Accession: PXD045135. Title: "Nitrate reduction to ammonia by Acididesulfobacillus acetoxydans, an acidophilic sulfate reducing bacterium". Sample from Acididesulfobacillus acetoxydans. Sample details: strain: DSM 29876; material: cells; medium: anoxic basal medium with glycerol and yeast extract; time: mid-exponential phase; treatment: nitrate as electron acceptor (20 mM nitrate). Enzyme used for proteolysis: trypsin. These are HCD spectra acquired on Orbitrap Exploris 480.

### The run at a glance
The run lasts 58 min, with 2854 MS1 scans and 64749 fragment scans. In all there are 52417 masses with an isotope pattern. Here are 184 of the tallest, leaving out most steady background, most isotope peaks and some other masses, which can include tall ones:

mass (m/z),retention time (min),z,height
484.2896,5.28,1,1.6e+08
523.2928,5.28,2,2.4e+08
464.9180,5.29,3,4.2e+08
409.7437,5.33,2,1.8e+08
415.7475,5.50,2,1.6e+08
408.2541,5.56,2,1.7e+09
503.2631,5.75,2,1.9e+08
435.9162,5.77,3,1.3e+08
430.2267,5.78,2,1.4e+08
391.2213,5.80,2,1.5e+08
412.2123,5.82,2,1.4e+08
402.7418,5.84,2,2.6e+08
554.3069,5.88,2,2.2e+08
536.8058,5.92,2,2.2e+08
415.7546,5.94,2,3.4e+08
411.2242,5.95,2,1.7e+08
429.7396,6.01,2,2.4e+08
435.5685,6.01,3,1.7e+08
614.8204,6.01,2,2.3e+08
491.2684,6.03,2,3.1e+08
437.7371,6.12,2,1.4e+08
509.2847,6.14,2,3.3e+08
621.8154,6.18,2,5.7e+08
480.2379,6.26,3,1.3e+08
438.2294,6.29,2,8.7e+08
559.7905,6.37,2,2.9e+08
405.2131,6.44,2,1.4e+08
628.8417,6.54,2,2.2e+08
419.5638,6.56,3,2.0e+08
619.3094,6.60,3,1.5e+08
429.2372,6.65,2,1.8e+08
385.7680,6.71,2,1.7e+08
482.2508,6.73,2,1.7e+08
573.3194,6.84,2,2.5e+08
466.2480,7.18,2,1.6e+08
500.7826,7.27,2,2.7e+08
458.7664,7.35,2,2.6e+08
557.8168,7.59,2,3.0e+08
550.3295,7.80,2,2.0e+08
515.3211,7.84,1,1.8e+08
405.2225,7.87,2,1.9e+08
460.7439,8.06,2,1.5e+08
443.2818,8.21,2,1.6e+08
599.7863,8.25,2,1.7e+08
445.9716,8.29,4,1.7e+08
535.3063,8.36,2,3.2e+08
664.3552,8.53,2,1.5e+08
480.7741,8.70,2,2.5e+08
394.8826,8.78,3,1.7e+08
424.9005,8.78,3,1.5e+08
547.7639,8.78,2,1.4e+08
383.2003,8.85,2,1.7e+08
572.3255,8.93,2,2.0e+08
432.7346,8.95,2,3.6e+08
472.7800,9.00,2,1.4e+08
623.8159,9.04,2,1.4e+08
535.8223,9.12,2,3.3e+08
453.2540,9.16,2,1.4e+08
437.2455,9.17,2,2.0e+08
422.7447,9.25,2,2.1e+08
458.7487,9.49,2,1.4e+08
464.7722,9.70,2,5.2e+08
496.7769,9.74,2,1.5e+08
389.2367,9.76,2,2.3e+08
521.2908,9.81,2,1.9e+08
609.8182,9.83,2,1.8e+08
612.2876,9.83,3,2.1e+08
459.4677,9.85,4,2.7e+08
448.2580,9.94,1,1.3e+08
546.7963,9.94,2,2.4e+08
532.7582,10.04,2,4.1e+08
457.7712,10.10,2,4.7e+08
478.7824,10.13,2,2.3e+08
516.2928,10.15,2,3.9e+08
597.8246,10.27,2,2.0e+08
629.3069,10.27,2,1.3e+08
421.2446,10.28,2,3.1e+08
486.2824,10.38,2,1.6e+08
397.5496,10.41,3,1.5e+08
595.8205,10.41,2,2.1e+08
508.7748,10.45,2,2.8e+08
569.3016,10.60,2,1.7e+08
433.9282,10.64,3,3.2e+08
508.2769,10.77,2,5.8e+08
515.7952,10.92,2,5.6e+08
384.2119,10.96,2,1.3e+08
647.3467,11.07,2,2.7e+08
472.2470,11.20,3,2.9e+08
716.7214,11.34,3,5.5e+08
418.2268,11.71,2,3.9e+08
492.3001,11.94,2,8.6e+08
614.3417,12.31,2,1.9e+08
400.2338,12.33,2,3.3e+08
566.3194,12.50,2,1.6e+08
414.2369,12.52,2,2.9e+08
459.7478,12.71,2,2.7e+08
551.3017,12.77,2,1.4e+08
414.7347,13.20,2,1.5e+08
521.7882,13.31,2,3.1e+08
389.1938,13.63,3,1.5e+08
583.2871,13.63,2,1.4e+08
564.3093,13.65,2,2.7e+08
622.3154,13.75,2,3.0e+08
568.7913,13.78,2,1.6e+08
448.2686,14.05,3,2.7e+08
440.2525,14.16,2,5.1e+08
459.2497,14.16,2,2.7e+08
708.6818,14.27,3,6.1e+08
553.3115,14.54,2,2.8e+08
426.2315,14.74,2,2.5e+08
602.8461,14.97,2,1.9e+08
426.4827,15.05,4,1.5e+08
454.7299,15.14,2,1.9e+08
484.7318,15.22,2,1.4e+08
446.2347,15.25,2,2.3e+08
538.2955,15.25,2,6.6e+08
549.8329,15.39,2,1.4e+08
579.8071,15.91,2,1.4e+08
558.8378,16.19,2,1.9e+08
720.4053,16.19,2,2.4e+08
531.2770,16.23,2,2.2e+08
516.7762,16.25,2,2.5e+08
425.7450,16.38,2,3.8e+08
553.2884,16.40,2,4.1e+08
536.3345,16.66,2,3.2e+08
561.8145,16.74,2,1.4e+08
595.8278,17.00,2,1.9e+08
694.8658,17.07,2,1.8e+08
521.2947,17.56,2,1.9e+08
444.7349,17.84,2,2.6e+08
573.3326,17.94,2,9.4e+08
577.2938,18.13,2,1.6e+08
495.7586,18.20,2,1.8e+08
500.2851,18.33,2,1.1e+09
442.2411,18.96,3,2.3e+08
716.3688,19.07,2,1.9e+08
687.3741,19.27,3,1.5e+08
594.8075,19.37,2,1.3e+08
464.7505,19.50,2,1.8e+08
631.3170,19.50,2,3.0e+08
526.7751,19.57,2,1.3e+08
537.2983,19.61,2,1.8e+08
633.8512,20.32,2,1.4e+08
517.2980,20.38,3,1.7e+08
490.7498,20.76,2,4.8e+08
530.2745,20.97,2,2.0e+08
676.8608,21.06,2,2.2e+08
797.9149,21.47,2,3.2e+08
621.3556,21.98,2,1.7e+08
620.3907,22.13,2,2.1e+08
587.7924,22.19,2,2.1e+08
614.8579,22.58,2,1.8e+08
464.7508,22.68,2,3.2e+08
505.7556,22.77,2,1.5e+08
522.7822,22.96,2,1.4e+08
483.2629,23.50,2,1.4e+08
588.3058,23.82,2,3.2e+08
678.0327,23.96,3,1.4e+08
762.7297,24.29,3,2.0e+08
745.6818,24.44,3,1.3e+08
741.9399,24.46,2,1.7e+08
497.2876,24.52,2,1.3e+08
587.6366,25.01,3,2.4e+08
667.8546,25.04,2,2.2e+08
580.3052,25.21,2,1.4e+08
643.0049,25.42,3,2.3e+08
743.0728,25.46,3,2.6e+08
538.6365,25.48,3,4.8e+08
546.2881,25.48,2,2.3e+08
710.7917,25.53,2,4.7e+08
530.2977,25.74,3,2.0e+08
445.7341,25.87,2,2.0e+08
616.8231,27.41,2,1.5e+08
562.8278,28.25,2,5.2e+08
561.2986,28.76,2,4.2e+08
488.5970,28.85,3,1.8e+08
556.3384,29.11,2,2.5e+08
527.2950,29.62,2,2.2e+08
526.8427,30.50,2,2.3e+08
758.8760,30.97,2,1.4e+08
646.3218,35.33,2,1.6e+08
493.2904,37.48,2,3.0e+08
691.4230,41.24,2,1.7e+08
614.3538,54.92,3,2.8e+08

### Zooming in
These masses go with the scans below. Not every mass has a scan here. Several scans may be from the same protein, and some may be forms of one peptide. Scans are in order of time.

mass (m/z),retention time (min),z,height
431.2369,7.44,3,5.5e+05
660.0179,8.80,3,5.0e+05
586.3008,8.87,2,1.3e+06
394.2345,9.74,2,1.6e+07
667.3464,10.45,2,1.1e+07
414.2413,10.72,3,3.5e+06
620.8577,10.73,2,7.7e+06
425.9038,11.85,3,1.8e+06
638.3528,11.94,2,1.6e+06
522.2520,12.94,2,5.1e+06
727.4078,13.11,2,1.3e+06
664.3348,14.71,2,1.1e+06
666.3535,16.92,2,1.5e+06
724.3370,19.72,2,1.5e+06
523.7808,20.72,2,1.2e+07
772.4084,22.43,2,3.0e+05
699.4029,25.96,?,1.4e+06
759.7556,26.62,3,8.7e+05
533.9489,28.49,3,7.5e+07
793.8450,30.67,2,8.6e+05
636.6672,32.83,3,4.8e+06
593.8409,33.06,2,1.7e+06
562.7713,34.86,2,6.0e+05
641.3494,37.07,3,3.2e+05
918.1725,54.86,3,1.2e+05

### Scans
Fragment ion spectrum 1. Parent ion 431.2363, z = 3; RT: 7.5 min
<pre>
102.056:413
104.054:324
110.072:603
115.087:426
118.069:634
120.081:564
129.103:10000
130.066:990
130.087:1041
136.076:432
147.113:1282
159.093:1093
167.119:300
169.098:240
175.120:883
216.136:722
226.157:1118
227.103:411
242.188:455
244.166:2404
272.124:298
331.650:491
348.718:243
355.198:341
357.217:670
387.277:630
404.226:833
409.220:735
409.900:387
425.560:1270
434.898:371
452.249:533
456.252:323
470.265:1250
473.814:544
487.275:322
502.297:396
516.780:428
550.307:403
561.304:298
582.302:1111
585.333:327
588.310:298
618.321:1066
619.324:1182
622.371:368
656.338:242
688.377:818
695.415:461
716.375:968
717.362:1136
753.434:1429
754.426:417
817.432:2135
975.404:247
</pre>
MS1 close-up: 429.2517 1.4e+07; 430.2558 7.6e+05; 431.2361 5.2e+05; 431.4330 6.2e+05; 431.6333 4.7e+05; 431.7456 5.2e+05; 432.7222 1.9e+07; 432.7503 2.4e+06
Possible sequences: {"KMSKPAM[Oxidation]DVLR": 0.99}
From: RNA polymerase sigma factor 54 interaction domain protein (DEACI_0791, A0A8S0X6T4)
Peak annotations: immonium M 104.054, y1+ 175.120, y3+ 387.277, y7++ 409.220, p-NH3+++ 425.560, y4+ 502.297, y9++ 516.780, y10-CH4SO++ 550.307, y10++ 582.302, y7-CH4SO+ 753.434, y7+ 817.432

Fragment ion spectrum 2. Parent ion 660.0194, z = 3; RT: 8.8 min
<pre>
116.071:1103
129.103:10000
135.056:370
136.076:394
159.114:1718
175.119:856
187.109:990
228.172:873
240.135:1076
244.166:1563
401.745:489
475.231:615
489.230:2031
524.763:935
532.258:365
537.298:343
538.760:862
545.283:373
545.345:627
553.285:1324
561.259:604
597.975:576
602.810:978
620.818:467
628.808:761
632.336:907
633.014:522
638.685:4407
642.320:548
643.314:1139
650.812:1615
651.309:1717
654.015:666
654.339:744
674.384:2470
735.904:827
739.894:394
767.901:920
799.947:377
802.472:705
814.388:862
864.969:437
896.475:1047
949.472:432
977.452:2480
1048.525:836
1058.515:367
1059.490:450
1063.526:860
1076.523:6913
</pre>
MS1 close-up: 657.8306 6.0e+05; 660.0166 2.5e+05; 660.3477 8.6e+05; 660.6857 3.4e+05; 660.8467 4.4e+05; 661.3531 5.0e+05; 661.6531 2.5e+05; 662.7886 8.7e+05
Possible sequences: {"SVEKGKM[Oxidation]EAAEKEAVLSR": 0.90}
From: 3-hydroxybutyryl-CoA dehydrogenase (DEACI_1117, A0A8S0WMD1)
Peak annotations: a2+ 159.114, y1+ 175.119, b2+ 187.109, y7++ 401.745, y10++ 537.298, y5+ 545.345, p-CH4SO+++ 638.685, p-H2O+++ 654.015, p-NH3+++ 654.339, y6+ 674.384, y14-CH4SO++ 735.904, y14++ 767.901, y7+ 802.472, y16++ 896.475
Another precursor seems to contribute: KQHEGYAYVKP (2+), giving y1+ 116.071, y2+ 244.166, b7+ 814.388, b8+ 977.452, y9+ 1063.526, b9+ 1076.523

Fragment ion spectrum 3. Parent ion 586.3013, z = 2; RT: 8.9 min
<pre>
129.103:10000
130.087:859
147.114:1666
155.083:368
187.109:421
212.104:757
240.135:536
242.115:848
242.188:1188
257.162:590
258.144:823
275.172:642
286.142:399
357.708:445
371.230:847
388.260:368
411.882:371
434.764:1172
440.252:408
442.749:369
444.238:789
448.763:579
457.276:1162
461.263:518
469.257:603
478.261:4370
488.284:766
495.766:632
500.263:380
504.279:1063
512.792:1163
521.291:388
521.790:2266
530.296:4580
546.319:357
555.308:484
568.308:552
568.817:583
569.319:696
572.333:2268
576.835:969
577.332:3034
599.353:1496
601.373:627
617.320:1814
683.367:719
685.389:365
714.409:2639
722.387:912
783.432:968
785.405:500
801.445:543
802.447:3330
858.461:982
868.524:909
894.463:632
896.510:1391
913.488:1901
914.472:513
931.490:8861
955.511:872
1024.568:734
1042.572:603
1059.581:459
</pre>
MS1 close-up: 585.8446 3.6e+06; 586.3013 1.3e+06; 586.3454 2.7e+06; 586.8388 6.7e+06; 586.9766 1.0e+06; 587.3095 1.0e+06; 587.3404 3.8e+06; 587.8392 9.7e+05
Possible sequences: {"ESPGSPAWGRK": 0.99}
From: Glycoside hydrolase superfamily (DEACI_1039, A0A8S0XAT9)
Peak annotations: y1-H2O+ 129.103, y1-NH3+ 130.087, y1+ 147.114, a3+ 286.142, y6++ 357.708, y9-H2O++ 469.257, y9++ 478.261, y4+ 546.319, y6+ 714.409, y7-H2O+ 783.432, y7+ 801.445, y8+ 858.461, y9+ 955.511
Another precursor seems to contribute: RTWKPNLQK (2+), giving y2+ 275.172, y3+ 388.260, b3+ 444.238, b4+ 572.333, y5+ 599.353, b7+ 896.510, b8+ 1024.568

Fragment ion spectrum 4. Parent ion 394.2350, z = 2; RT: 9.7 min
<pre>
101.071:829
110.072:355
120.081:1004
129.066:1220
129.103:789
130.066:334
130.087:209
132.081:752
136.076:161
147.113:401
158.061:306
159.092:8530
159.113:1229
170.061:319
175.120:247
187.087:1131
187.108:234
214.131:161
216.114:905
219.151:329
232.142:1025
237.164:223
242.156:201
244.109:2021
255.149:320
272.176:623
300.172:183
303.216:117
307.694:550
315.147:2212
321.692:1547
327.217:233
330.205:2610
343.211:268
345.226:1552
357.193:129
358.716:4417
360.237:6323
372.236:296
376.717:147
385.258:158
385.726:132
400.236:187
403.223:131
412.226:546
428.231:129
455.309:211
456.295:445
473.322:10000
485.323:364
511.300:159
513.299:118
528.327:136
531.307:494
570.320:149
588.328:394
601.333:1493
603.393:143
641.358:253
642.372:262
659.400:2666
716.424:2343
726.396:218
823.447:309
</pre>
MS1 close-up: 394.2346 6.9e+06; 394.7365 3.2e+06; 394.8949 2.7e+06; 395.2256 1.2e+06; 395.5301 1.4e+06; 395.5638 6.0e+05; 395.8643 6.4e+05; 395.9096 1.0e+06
Possible sequences: {"AGWLGRK": 0.99}
From: 3-hydroxybutyryl-CoA dehydrogenase (DEACI_1117, A0A8S0WMD1)
Peak annotations: a2+ 101.071, b2+ 129.066, y1-H2O+ 129.103, y1-NH3+ 130.087, y1+ 147.113, immonium W 159.092, int GR 214.131, int GW-CO 216.114, y4++ 237.164, int GW 244.109, int WL-CO 272.176, int WL 300.172, y2+ 303.216, b3+ 315.147, y5-NH3++ 321.692, int LGR 327.217, y5++ 330.205, y3-NH3+ 343.211, int GWL 357.193, y6++ 358.716, y3+ 360.237, a4+ 400.236, b4+ 428.231, y4-H2O+ 455.309, y4-NH3+ 456.295, y4+ 473.322, int WLGR 513.299, b6+ 641.358, y5-NH3+ 642.372, y5+ 659.400, y6+ 716.424

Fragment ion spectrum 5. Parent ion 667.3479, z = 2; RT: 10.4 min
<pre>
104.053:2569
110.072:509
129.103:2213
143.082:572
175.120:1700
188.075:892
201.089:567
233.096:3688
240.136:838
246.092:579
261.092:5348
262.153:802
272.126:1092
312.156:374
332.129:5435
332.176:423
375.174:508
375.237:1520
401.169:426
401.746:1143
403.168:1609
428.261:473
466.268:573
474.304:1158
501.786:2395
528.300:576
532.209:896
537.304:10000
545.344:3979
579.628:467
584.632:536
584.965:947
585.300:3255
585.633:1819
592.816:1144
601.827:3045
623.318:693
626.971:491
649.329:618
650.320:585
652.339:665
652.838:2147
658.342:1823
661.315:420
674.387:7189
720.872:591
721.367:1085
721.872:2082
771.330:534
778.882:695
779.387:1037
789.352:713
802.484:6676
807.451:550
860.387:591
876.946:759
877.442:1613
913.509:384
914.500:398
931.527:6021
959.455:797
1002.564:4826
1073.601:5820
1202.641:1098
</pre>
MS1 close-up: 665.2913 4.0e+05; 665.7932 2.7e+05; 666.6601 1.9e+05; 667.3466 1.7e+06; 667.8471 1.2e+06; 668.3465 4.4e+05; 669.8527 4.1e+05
Against scan 2, the neutral mass is about 644.36 Da lighter. The peaks in common include that scan's y1+, y5+, y6+, y7+, y7++ and y10++.
Possible sequences: {"MEAAEKEAVLSR": 0.99}
From: 3-hydroxybutyryl-CoA dehydrogenase (DEACI_1117, A0A8S0WMD1)
Peak annotations: immonium M 104.053, int AA 143.082, y1+ 175.120, int EA 201.089, a2+ 233.096, b2+ 261.092, y2+ 262.153, int EAA 272.126, b3+ 332.129, a4+ 375.174, y3+ 375.237, int EAAE 401.169, y7++ 401.746, b4+ 403.168, y8++ 466.268, y4+ 474.304, y9++ 501.786, y10-H2O++ 528.300, b5+ 532.209, y10++ 537.304, y5+ 545.344, y11-H2O++ 592.816, y11++ 601.827, p-H2O++ 658.342, y6+ 674.387, b7+ 789.352, y7+ 802.484, b8+ 860.387, y8-H2O+ 913.509, y8-NH3+ 914.500, y8+ 931.527, b9+ 959.455, y9+ 1002.564, y10+ 1073.601, y11+ 1202.641

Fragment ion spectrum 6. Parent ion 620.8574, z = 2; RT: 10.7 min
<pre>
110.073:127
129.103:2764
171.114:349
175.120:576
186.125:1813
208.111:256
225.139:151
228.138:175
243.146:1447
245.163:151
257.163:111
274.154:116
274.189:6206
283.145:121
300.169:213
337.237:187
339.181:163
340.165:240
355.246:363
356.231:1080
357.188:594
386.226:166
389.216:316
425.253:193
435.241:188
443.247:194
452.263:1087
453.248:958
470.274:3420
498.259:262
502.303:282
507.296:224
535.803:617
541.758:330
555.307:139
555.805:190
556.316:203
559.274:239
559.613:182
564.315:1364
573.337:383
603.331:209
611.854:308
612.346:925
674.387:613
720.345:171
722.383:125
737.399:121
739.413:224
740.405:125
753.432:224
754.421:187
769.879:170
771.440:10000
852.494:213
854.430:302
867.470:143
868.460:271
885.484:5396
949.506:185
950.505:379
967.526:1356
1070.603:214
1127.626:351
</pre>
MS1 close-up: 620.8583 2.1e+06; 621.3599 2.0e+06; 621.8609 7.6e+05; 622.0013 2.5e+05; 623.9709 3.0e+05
Possible sequences: {"IGGKNPTAIDVR": 0.99}
From: RNA polymerase sigma factor 54 interaction domain protein (DEACI_0791, A0A8S0X6T4)
Peak annotations: b2+ 171.114, y1+ 175.120, int GK 186.125, b3+ 228.138, int KN 243.146, y2-NH3+ 257.163, y2+ 274.189, int GKN 300.169, b4+ 356.231, int GGKN 357.188, y7++ 386.226, y3+ 389.216, y8++ 443.247, b5-H2O+ 452.263, b5-NH3+ 453.248, b5+ 470.274, int PTAID 498.259, y4+ 502.303, y9++ 507.296, y10++ 535.803, y11-H2O++ 555.307, y11-NH3++ 555.805, y5-NH3+ 556.316, y11++ 564.315, y5+ 573.337, p-H2O++ 611.854, p-NH3++ 612.346, y6+ 674.387, b8-NH3+ 722.383, b8+ 739.413, y7-H2O+ 753.432, y7+ 771.440, b9+ 852.494, y8-H2O+ 867.470, y8-NH3+ 868.460, y8+ 885.484, b10-H2O+ 949.506, b10-NH3+ 950.505, b10+ 967.526, y10+ 1070.603, y11+ 1127.626

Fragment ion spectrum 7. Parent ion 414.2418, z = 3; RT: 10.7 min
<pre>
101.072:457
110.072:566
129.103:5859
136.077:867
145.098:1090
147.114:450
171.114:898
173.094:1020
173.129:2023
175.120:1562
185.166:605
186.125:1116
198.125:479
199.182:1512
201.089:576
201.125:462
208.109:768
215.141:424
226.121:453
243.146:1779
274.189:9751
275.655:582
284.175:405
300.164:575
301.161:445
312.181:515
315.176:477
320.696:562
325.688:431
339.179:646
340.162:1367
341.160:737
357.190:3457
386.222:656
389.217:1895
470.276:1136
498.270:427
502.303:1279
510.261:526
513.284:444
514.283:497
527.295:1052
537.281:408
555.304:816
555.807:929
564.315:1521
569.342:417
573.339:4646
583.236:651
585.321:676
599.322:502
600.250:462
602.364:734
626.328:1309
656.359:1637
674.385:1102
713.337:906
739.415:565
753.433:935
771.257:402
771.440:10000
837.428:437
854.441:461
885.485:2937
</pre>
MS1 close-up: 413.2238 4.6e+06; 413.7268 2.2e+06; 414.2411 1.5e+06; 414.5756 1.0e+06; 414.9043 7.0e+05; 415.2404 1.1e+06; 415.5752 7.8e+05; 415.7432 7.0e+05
Same neutral mass as scan 6, in a different charge state and at about the same time. Shared peaks include scan 6's y3+, y4+, y5+, y6+, y7+, y7++, y8+ and y11++.
Possible sequences: {"IGGKNPTAIDVR": 0.99}
From: RNA polymerase sigma factor 54 interaction domain protein (DEACI_0791, A0A8S0X6T4)
Peak annotations: int TA-CO 145.098, b2+ 171.114, int TA 173.094, y1+ 175.120, int GK 186.125, int KN 243.146, y2+ 274.189, b6-NH3++ 275.655, b7-H2O++ 325.688, int GGKN 357.190, y7++ 386.222, y3+ 389.217, b5+ 470.276, y4+ 502.303, y10-NH3++ 527.295, y11-NH3++ 555.807, y11++ 564.315, y5+ 573.339, y6+ 674.385, b8+ 739.415, y7-H2O+ 753.433, y7+ 771.440, y8+ 885.485

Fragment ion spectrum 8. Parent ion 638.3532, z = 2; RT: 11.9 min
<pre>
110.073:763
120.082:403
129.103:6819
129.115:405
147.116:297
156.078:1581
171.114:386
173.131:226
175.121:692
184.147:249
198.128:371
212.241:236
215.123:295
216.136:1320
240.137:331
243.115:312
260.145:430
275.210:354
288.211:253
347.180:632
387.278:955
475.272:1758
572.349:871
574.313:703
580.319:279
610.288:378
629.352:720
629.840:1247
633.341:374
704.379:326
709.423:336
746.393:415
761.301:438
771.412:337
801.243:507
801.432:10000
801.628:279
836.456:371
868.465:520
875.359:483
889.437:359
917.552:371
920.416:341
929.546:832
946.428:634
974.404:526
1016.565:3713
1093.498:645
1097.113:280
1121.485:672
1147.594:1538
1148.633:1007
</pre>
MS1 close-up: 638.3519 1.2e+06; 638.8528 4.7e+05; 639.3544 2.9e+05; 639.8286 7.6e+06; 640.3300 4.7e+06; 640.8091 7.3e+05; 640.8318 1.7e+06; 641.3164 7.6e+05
Compared with scan 1, this peptide measures about 16.00 Da lighter. Shared peaks include that scan's y1+ and y3+. Shifted by that mass, divided by the ion's charge: scan 1's y7+ to 801.432, y10++ to 574.313.
Possible sequences: {"KMSKPAMDVLR": 0.99}
From: RNA polymerase sigma factor 54 interaction domain protein (DEACI_0791, A0A8S0X6T4)
Peak annotations: immonium R 129.115, y1+ 175.121, int SK 216.136, b2-NH3+ 243.115, b2+ 260.145, y2+ 288.211, b3+ 347.180, y3+ 387.278, b4+ 475.272, y10++ 574.313, p-H2O++ 629.352, p-NH3++ 629.840, y5+ 633.341, y6+ 704.379, y7+ 801.432, b8+ 889.437, y8+ 929.546, y9+ 1016.565, y10+ 1147.594

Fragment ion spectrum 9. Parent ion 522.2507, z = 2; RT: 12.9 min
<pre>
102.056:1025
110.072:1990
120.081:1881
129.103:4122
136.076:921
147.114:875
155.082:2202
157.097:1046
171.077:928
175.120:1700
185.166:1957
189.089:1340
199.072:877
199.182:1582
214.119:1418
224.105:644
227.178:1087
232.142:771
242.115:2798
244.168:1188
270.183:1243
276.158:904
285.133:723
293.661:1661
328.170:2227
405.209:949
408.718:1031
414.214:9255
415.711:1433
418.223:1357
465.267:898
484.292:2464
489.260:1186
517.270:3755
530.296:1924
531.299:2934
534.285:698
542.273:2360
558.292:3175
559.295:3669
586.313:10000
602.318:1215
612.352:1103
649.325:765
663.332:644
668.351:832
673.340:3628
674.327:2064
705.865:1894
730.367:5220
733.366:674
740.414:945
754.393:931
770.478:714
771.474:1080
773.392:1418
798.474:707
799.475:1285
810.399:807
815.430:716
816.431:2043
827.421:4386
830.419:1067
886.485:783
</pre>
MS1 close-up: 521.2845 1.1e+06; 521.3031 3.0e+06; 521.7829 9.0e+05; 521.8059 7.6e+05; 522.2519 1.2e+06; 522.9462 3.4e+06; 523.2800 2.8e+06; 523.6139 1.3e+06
Compared with scan 3, this peptide measures about 128.10 Da lighter. Shifted by that mass, divided by the ion's charge: scan 3's y4+ to 418.223 (y3+ here), y6+ to 586.313 (y5+ here), y6++ to 293.661 (y5++ here), y7+ to 673.340 (y6+ here), y8+ to 730.367 (y7+ here).
Possible sequences: {"ESPGSPAWGR": 0.99}
From: Glycoside hydrolase superfamily (DEACI_1039, A0A8S0XAT9)
Peak annotations: a1+ 102.056, y1+ 175.120, a2+ 189.089, b2-H2O+ 199.072, int SPG-H2O 224.105, y2+ 232.142, int SPG 242.115, y5++ 293.661, y6-H2O++ 328.170, y8-H2O++ 405.209, y8++ 414.214, y3+ 418.223, y4+ 489.260, y5+ 586.313, y6+ 673.340, y7+ 730.367, y8-NH3+ 810.399, y8+ 827.421

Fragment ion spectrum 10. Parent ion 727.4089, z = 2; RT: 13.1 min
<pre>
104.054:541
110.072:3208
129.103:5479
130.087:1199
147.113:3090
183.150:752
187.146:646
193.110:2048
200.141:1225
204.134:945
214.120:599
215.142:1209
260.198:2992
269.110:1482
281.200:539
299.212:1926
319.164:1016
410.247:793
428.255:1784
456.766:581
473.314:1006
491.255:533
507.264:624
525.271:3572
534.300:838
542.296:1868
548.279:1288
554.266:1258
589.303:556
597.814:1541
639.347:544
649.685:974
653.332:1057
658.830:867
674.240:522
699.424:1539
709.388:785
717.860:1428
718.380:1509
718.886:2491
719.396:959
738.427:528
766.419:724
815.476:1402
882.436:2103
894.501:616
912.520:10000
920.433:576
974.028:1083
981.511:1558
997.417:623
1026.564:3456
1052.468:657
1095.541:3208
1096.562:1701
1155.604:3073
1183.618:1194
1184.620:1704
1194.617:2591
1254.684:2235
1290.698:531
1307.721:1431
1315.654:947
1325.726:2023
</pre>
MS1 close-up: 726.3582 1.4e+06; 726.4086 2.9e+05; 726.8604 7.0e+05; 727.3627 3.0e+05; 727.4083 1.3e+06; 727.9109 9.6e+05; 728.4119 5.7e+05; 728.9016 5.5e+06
Possible sequences: {"KAVENPGGEVNVLK": 0.99}
From: Acetyltransferase (DEACI_2429, A0A8S0WZ05)
Peak annotations: y1-H2O+ 129.103, y1-NH3+ 130.087, y1+ 147.113, b2+ 200.141, int VN 214.120, y2+ 260.198, b3-H2O+ 281.200, b3+ 299.212, b4-H2O+ 410.247, b4+ 428.255, y9++ 456.766, y4+ 473.314, b10++ 491.255, b5-NH3+ 525.271, b5+ 542.296, b11++ 548.279, b12-NH3++ 589.303, b12++ 597.814, b6+ 639.347, p-NH3++ 718.886, y8+ 815.476, b9+ 882.436, y9-H2O+ 894.501, y9+ 912.520, b10+ 981.511, y10+ 1026.564, b11+ 1095.541, y11+ 1155.604, b12+ 1194.617, y12+ 1254.684, b13-NH3+ 1290.698, b13+ 1307.721, y13+ 1325.726

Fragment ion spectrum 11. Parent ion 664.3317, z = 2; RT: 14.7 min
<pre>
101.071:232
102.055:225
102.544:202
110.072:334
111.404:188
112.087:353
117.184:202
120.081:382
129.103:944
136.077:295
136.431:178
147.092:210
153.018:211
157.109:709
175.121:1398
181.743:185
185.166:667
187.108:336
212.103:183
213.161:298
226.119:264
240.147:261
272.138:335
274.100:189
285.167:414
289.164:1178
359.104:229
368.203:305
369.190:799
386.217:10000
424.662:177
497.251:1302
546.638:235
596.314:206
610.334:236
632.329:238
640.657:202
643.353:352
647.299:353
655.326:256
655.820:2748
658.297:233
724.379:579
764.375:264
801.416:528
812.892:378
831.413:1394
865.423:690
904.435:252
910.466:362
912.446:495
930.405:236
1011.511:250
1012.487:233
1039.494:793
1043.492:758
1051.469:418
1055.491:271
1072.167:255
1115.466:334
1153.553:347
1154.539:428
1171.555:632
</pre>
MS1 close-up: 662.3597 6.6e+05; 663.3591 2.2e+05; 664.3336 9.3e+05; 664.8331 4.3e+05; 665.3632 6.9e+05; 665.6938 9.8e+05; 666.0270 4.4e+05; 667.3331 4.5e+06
Possible sequences: {"RQPDLNWENR": 0.99}
From: Glycoside hydrolase superfamily (DEACI_1039, A0A8S0XAT9)
Peak annotations: immonium Q 101.071, immonium E 102.055, immonium R-NH3 112.087, y1-H2O+ 157.109, y1+ 175.121, y2-NH3+ 272.138, b2+ 285.167, y2+ 289.164, b4+ 497.251, b5+ 610.334, p-H2O++ 655.326, p-NH3++ 655.820, b6+ 724.379, y6+ 831.413, b7+ 910.466, a8+ 1011.511, b8+ 1039.494, y8+ 1043.492, b9+ 1153.553, y9-NH3+ 1154.539, y9+ 1171.555

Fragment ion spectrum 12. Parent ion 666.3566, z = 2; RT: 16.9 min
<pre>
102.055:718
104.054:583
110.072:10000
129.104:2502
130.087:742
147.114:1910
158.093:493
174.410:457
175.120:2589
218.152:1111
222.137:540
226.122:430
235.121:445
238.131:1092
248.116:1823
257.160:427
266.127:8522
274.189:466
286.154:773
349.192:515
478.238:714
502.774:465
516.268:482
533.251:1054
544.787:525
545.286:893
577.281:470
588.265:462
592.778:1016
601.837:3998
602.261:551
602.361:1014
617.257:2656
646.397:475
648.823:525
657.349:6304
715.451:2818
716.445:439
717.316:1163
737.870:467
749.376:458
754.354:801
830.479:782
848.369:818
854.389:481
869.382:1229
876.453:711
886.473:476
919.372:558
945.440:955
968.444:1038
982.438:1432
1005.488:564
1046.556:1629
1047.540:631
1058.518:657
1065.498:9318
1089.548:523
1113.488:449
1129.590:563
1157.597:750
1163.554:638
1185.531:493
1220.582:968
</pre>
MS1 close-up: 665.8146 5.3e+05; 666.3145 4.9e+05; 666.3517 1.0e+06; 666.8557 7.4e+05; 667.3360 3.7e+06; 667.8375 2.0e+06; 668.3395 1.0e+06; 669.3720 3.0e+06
Possible sequences: {"ERSEDISQLVR": 0.99}
From: RNA polymerase sigma factor 54 interaction domain protein (DEACI_0791, A0A8S0X6T4)
Peak annotations: a1+ 102.055, y1-NH3+ 158.093, y1+ 175.120, y2-NH3+ 257.160, y2+ 274.189, b2+ 286.154, y10++ 601.837, y5+ 602.361, b5+ 617.257, p-H2O++ 657.349, y6+ 715.451, y7+ 830.479, b8+ 945.440, y9+ 1046.556, b9+ 1058.518, a10+ 1129.590, b10+ 1157.597
Another precursor seems to contribute: IGGTEDDISVTAR (2+), giving y6+ 646.397, y8+ 876.453, y9+ 1005.488, y11+ 1163.554, y12+ 1220.582

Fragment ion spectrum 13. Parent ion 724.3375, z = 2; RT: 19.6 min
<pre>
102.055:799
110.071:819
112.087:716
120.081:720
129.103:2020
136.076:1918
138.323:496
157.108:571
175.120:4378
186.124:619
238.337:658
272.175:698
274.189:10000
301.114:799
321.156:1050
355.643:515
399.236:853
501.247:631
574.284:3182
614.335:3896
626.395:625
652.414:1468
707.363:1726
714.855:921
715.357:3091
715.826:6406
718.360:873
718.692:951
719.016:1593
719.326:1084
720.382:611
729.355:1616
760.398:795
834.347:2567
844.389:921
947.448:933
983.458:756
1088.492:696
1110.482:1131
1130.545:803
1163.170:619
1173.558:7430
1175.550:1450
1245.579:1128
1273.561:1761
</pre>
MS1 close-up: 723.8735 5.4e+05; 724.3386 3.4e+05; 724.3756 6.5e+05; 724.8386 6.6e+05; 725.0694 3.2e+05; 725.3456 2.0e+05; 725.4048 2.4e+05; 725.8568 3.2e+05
Possible sequences: {"NGEFRDDLYYR": 0.99}
From: RNA polymerase sigma factor 54 interaction domain protein (DEACI_0791, A0A8S0X6T4)
Peak annotations: immonium E 102.055, immonium R-NH3 112.087, immonium F 120.081, immonium Y 136.076, y1-H2O+ 157.108, y1+ 175.120, b3+ 301.114, y2-NH3+ 321.156, y3+ 501.247, y8++ 574.284, y4+ 614.335, p-NH3++ 715.826, y5+ 729.355, b7+ 834.347, y6+ 844.389, y7-NH3+ 983.458, b9+ 1110.482, y8-NH3+ 1130.545, b10+ 1273.561

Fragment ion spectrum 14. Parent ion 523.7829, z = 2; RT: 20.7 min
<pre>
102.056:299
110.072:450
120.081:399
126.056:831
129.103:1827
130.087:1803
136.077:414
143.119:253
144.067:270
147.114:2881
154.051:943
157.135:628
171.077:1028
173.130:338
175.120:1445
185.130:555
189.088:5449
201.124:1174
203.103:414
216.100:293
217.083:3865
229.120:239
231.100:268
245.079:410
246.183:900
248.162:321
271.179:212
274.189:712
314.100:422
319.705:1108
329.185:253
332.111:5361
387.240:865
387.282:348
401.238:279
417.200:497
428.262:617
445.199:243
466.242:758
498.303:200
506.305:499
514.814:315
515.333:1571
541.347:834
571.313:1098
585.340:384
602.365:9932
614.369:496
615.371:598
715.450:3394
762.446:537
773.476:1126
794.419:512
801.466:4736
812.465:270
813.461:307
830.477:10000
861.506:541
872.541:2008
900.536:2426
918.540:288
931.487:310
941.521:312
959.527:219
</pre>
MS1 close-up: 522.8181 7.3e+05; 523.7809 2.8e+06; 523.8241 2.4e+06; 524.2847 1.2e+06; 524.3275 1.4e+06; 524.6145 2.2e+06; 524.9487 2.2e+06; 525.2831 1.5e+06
Relative to scan 12, the neutral mass is about 285.15 Da lighter. The peaks in common include that scan's y1+, y2+, y5+, y6+ and y7+. Shifted by that mass: that scan's b5+ to 332.111 (b3+ here).
Possible sequences: {"SEDISQLVR": 0.99}
From: RNA polymerase sigma factor 54 interaction domain protein (DEACI_0791, A0A8S0X6T4)
Peak annotations: immonium E 102.056, int IS-CO 173.130, y1+ 175.120, a2+ 189.088, int IS 201.124, int SQ 216.100, b2+ 217.083, int DI 229.120, int ED 245.079, y2+ 274.189, b3-H2O+ 314.100, int ISQ 329.185, b3+ 332.111, a4+ 417.200, b4+ 445.199, y4-NH3+ 498.303, y4+ 515.333, y5-NH3+ 585.340, y5+ 602.365, y6+ 715.450, y7-H2O+ 812.465, y7+ 830.477, y8+ 959.527
Another precursor seems to contribute: GTLRLPYVK (2+), giving y1+ 147.114, y2+ 246.183, b4+ 428.262, b5+ 541.347, b7+ 801.466, b8+ 900.536

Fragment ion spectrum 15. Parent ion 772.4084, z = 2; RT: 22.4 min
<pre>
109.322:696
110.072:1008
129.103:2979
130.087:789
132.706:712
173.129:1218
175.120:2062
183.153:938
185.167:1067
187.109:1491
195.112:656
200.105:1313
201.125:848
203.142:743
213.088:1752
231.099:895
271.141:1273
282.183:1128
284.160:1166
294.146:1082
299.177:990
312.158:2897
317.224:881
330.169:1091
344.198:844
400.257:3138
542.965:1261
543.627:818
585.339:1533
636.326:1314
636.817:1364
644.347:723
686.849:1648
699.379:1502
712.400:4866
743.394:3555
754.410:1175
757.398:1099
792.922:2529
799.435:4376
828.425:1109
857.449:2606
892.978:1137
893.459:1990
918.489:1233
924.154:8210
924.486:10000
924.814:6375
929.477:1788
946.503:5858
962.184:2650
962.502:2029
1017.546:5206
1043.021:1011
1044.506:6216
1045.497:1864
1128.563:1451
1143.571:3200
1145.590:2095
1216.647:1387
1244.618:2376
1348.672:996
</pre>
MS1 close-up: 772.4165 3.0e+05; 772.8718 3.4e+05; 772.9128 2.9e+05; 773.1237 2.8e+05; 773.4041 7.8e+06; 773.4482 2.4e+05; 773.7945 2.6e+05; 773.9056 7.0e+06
Possible sequences: {"VSLTVDTENEPAIR": 0.99}
From: Acetyltransferase (DEACI_2429, A0A8S0WZ05)
Peak annotations: y1+ 175.120, b2+ 187.109, b3-H2O+ 282.183, y5+ 585.339, y6+ 699.379, y7+ 828.425, y8+ 929.477, y9+ 1044.506, y10+ 1143.571, y11+ 1244.618
Another precursor seems to contribute: ETVAQAFSPTNPGVK (2+), giving b2+ 231.099, b3+ 330.169, y4+ 400.257, y7+ 712.400, y8+ 799.435, y9+ 946.503, y10+ 1017.546, y12+ 1216.647

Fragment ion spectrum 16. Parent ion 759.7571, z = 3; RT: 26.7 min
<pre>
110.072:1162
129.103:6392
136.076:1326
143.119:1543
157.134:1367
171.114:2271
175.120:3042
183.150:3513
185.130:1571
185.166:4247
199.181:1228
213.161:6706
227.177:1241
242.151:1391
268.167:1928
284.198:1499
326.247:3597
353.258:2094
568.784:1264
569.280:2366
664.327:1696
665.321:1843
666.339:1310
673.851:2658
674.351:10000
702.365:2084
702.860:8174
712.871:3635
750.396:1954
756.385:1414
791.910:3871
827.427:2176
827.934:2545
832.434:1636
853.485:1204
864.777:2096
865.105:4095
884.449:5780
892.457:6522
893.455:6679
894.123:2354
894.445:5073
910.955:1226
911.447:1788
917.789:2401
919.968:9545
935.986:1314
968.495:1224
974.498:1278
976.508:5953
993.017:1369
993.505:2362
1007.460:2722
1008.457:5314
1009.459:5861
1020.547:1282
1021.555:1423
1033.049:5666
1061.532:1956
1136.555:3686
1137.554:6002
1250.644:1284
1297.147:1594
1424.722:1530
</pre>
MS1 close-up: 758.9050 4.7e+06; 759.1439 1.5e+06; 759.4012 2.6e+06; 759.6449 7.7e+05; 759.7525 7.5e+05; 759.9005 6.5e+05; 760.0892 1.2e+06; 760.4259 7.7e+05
Possible sequences: {"LVLLANAASPHTEKWASELAR": 0.99}
From: Glycosyl transferase group 1 (DEACI_0249, A0A8S0VVJ3)
Peak annotations: immonium H 110.072, y1+ 175.120, a2+ 185.166, b2+ 213.161, b3+ 326.247, y12++ 712.871, y13++ 756.385, y14++ 791.910, y15++ 827.427, y15++ M+1 827.934, y7+ 832.434, y16++ 884.449, y17-H2O++ 910.955, y17-NH3++ 911.447, y17++ 919.968, y18++ 976.508, y19++ 1033.049, y12+ 1424.722

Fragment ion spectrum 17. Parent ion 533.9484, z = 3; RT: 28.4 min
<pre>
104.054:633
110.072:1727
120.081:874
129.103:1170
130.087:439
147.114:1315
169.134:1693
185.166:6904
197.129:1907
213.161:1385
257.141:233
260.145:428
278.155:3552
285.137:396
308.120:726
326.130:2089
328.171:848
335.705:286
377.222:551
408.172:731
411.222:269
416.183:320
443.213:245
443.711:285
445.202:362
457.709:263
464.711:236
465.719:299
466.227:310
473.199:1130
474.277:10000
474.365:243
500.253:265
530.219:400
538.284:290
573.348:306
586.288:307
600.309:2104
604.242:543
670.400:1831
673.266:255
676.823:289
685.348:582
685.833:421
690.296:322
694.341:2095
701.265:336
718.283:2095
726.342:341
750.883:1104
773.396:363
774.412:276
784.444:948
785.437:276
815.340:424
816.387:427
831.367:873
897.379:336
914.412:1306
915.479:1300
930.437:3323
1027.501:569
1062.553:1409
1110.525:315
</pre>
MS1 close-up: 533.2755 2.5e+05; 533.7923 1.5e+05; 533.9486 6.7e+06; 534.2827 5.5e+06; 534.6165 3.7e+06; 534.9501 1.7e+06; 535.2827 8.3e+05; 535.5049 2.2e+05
Possible sequences: {"VIGMHFMNPVPVMK": 0.99}
From: 3-hydroxybutyryl-CoA dehydrogenase (DEACI_1117, A0A8S0WMD1)
Peak annotations: immonium M 104.054, immonium H 110.072, immonium F 120.081, y1-H2O+ 129.103, y1-NH3+ 130.087, y1+ 147.114, int PV-CO 169.134, a2+ 185.166, int PV 197.129, b2+ 213.161, int HF-CO 257.141, y2-H2O+ 260.145, y2+ 278.155, int HF 285.137, int GMH 326.130, int PVM 328.171, y6++ 335.705, y3+ 377.222, b8++ 465.719, int GMHF 473.199, y4+ 474.277, int HFMN 530.219, b5+ 538.284, y5+ 573.348, y10++ 600.309, y6+ 670.400, b6+ 685.348, y12-NH3++ 685.833, y12++ 694.341, y13++ 750.883, y7+ 784.444, b7+ 816.387, y8+ 915.479, b8+ 930.437, b9+ 1027.501, y9+ 1062.553

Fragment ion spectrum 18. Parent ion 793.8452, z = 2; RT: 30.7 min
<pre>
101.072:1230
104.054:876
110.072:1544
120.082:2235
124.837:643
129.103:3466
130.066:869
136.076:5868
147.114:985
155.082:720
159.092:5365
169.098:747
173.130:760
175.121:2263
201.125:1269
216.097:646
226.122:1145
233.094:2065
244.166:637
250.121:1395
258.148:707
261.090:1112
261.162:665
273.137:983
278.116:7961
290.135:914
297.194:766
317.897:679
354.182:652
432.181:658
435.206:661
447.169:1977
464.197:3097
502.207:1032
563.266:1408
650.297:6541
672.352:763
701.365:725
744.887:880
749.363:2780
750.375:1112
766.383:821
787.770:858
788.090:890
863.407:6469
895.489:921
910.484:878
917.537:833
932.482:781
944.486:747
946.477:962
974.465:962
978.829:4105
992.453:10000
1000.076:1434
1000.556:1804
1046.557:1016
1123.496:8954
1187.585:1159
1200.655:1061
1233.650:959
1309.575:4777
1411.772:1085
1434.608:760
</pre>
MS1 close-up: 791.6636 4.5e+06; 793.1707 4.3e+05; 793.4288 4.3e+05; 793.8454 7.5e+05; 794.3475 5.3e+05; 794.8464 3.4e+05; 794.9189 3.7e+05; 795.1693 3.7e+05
Possible sequences: {"YNWMENVSQMER": 0.99}
From: Glycosyl transferase group 1 (DEACI_0249, A0A8S0VVJ3)
Peak annotations: immonium Q 101.072, immonium M 104.054, immonium Y 136.076, immonium W 159.092, y1+ 175.121, a2+ 250.121, b2-NH3+ 261.090, b2+ 278.116, y3+ 435.206, b3-NH3+ 447.169, b3+ 464.197, y4+ 563.266, y5+ 650.297, y6+ 749.363, y7+ 863.407, y8+ 992.453, y9+ 1123.496, y10+ 1309.575

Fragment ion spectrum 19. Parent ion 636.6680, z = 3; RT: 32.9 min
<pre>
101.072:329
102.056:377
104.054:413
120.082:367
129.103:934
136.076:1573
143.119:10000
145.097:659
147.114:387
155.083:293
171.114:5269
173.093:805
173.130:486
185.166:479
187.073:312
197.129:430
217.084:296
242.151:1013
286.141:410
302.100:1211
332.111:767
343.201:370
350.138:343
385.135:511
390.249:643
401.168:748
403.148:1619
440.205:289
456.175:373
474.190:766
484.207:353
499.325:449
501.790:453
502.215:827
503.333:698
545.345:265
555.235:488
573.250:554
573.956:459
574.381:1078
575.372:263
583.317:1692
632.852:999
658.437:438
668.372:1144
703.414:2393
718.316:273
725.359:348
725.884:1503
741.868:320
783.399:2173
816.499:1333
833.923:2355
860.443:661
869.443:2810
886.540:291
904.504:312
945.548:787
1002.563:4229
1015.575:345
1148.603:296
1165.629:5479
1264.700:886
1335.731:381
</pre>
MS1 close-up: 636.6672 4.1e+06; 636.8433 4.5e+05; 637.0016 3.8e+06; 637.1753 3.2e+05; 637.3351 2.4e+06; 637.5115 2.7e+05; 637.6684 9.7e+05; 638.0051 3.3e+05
Possible sequences: {"GLATDDAVYGEIEALSRK": 0.99}
From: 3-hydroxybutyryl-CoA dehydrogenase (DEACI_1117, A0A8S0WMD1)
Peak annotations: immonium E 102.056, y1-H2O+ 129.103, immonium Y 136.076, a2+ 143.119, int AT-CO 145.097, y1+ 147.114, int AT-H2O 155.083, b2+ 171.114, int AT 173.093, int DA 187.073, int TD 217.084, b3+ 242.151, int DAV 286.141, int DDA 302.100, int TDD 332.111, b4+ 343.201, int YGE 350.138, y3+ 390.249, int DDAV 401.168, int ATDD 403.148, y9++ 501.790, y4+ 503.333, b6+ 573.250, y10++ 583.317, y11++ 632.852, y12++ 668.372, y6+ 703.414, y13++ 725.884, y14++ 783.399, y7+ 816.499, y15++ 833.923, y16-H2O++ 860.443, y16++ 869.443, y8+ 945.548, y9+ 1002.563, y10-NH3+ 1148.603, y10+ 1165.629, y11+ 1264.700, y12+ 1335.731

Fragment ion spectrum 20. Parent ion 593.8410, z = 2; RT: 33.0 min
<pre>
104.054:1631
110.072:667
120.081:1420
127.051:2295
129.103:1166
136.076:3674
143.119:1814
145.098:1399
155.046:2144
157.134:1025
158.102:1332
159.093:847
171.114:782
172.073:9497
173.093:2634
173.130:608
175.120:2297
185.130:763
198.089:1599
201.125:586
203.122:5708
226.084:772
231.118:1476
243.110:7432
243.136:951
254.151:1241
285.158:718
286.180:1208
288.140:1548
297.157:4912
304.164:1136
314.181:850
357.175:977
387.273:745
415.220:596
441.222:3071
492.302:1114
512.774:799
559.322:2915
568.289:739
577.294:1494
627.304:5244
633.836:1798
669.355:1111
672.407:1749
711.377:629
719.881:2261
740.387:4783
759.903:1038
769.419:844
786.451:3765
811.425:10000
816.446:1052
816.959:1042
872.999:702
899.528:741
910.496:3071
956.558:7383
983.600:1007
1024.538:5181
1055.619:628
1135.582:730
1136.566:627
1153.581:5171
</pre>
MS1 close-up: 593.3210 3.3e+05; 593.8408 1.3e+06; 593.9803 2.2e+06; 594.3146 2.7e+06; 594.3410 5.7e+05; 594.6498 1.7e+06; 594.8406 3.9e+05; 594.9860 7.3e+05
Possible sequences: {"MVGLNLGDIVR": 0.99}
From: DUF951 domain-containing protein (DEACI_0420, A0A8S0WE27)
Peak annotations: immonium M 104.054, y1+ 175.120, a2+ 203.122, b2+ 231.118, int GLN 285.158, b3+ 288.140, y3+ 387.273, y5+ 559.322, y6+ 672.407, y7-NH3+ 769.419, y7+ 786.451, y8+ 899.528, y9+ 956.558, y10+ 1055.619
Another precursor seems to contribute: GNAVTALENVALWHER (3+), giving b2+ 172.073, b3+ 243.110, y2+ 304.164, y3+ 441.222, y4+ 627.304, y5+ 740.387, y6+ 811.425, y7+ 910.496, y8+ 1024.538, y9+ 1153.581

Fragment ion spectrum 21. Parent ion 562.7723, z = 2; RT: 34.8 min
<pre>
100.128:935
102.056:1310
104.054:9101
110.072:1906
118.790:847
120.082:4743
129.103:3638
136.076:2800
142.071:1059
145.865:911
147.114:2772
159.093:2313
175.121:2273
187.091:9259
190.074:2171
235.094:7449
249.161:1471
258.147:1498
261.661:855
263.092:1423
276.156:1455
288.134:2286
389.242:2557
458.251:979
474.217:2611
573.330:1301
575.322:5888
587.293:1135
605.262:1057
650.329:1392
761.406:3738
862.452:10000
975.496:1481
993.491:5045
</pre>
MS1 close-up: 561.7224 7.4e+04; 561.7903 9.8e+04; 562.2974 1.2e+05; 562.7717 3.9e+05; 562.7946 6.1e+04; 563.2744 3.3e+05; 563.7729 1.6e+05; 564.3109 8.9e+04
Possible sequences: {"MMTWWLEK": 0.99}
From: Glycoside hydrolase superfamily (DEACI_1039, A0A8S0XAT9)
Peak annotations: immonium E 102.056, immonium M 104.054, y1-H2O+ 129.103, y1+ 147.114, immonium W 159.093, a2+ 235.094, y2-H2O+ 258.147, b2+ 263.092, y2+ 276.156, int TW 288.134, y3+ 389.242, int TWW 474.217, y4+ 575.322, int MTWW 605.262, y5+ 761.406, y6+ 862.452, y7+ 993.491

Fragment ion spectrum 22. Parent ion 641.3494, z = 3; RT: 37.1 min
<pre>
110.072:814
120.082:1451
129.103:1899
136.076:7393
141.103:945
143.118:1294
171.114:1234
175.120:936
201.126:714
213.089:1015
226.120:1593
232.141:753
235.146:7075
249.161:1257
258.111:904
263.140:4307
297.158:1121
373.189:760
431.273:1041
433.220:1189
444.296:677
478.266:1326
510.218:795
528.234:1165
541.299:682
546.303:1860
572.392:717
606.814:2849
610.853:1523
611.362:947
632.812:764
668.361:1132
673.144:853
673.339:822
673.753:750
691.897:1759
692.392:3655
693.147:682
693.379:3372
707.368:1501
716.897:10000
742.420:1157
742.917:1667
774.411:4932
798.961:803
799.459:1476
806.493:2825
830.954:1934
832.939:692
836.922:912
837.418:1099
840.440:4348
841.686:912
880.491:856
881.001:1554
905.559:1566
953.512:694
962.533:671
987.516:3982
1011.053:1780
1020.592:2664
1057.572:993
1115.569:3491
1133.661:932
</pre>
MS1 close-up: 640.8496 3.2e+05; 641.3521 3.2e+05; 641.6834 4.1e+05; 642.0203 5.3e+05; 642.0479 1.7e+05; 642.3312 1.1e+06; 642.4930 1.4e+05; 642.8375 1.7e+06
Possible sequences: unidentified
Part of the spectrum fits: VYIDPDSLDVSFKVIGR (3+), giving y1+ 175.120, y2+ 232.141, b2+ 263.140, y4+ 444.296, y5+ 572.392, y7+ 806.493, y8+ 905.559, y10+ 1133.661

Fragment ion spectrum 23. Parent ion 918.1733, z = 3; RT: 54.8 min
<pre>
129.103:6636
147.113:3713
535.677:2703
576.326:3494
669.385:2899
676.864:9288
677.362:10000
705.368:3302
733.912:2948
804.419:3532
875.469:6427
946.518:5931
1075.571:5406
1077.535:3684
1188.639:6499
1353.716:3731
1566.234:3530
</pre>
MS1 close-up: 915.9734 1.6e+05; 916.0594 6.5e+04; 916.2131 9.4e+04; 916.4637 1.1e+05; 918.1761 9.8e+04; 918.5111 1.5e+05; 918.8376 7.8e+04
Possible sequences: {"LKPSVALEDAAAADLVIEAAVENMAIK": 0.90}
From: 3-hydroxybutyryl-CoA dehydrogenase (DEACI_1117, A0A8S0WMD1)
Peak annotations: y1-H2O+ 129.103, y1+ 147.113, y5+ 576.326, b14++ 676.864, b14++ M+1 677.362, y6+ 705.368, y7+ 804.419, y8+ 875.469, y9+ 946.518, y10+ 1075.571, y11+ 1188.639

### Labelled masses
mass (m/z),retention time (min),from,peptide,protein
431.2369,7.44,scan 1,KMSKPAM[Oxidation]DVLR,RNA polymerase sigma factor 54 interaction domain protein (A0A8S0X6T4)
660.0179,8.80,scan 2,SVEKGKM[Oxidation]EAAEKEAVLSR,3-hydroxybutyryl-CoA dehydrogenase (A0A8S0WMD1)
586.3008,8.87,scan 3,ESPGSPAWGRK,Glycoside hydrolase superfamily (A0A8S0XAT9)
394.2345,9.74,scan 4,AGWLGRK,3-hydroxybutyryl-CoA dehydrogenase (A0A8S0WMD1)
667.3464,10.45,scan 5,MEAAEKEAVLSR,3-hydroxybutyryl-CoA dehydrogenase (A0A8S0WMD1)
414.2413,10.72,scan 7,IGGKNPTAIDVR,RNA polymerase sigma factor 54 interaction domain protein (A0A8S0X6T4)
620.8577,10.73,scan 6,IGGKNPTAIDVR,RNA polymerase sigma factor 54 interaction domain protein (A0A8S0X6T4)
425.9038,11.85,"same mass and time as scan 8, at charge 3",KMSKPAMDVLR,RNA polymerase sigma factor 54 interaction domain protein (A0A8S0X6T4)
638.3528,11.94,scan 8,KMSKPAMDVLR,RNA polymerase sigma factor 54 interaction domain protein (A0A8S0X6T4)
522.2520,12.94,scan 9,ESPGSPAWGR,Glycoside hydrolase superfamily (A0A8S0XAT9)
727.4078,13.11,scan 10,KAVENPGGEVNVLK,Acetyltransferase (A0A8S0WZ05)
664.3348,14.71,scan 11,RQPDLNWENR,Glycoside hydrolase superfamily (A0A8S0XAT9)
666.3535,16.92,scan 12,ERSEDISQLVR,RNA polymerase sigma factor 54 interaction domain protein (A0A8S0X6T4)
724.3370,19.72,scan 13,NGEFRDDLYYR,RNA polymerase sigma factor 54 interaction domain protein (A0A8S0X6T4)
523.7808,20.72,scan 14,SEDISQLVR,RNA polymerase sigma factor 54 interaction domain protein (A0A8S0X6T4)
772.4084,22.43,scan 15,VSLTVDTENEPAIR,Acetyltransferase (A0A8S0WZ05)
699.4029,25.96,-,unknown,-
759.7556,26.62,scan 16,LVLLANAASPHTEKWASELAR,Glycosyl transferase group 1 (A0A8S0VVJ3)
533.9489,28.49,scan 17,VIGMHFMNPVPVMK,3-hydroxybutyryl-CoA dehydrogenase (A0A8S0WMD1)
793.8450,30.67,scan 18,YNWMENVSQMER,Glycosyl transferase group 1 (A0A8S0VVJ3)
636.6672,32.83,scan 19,GLATDDAVYGEIEALSRK,3-hydroxybutyryl-CoA dehydrogenase (A0A8S0WMD1)
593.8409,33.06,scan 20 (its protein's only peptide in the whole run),MVGLNLGDIVR,DUF951 domain-containing protein (A0A8S0WE27) (rests on one peptide)
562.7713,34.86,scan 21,MMTWWLEK,Glycoside hydrolase superfamily (A0A8S0XAT9)
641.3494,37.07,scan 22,unknown,-
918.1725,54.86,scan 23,LKPSVALEDAAAADLVIEAAVENMAIK,3-hydroxybutyryl-CoA dehydrogenase (A0A8S0WMD1)

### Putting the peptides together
- Scans 1, 6, 7, 8, 12, 13 and 14: 5 peptides of RNA polymerase sigma factor 54 interaction domain protein (DEACI_0791, A0A8S0X6T4). These scans cover residues 278-289, 304-314, 327-337 and 352-362 of its 461 residues.
- Scans 2, 4, 5, 17, 19 and 23: 6 peptides of 3-hydroxybutyryl-CoA dehydrogenase (DEACI_1117, A0A8S0WMD1). These scans cover residues 51-95, 134-147, 154-171 and 265-271 of its 279 residues.
- Scans 3, 9, 11 and 21: 4 peptides of Glycoside hydrolase superfamily (DEACI_1039, A0A8S0XAT9). These scans cover residues 169-178, 187-194 and 219-229 of its 591 residues.
- Scans 10 and 15: 2 peptides of Acetyltransferase (DEACI_2429, A0A8S0WZ05). These scans cover residues 11-24 and 129-142 of its 179 residues.
- Scans 16 and 18: 2 peptides of Glycosyl transferase group 1 (DEACI_0249, A0A8S0VVJ3). These scans cover residues 4-24 and 397-408 of its 415 residues.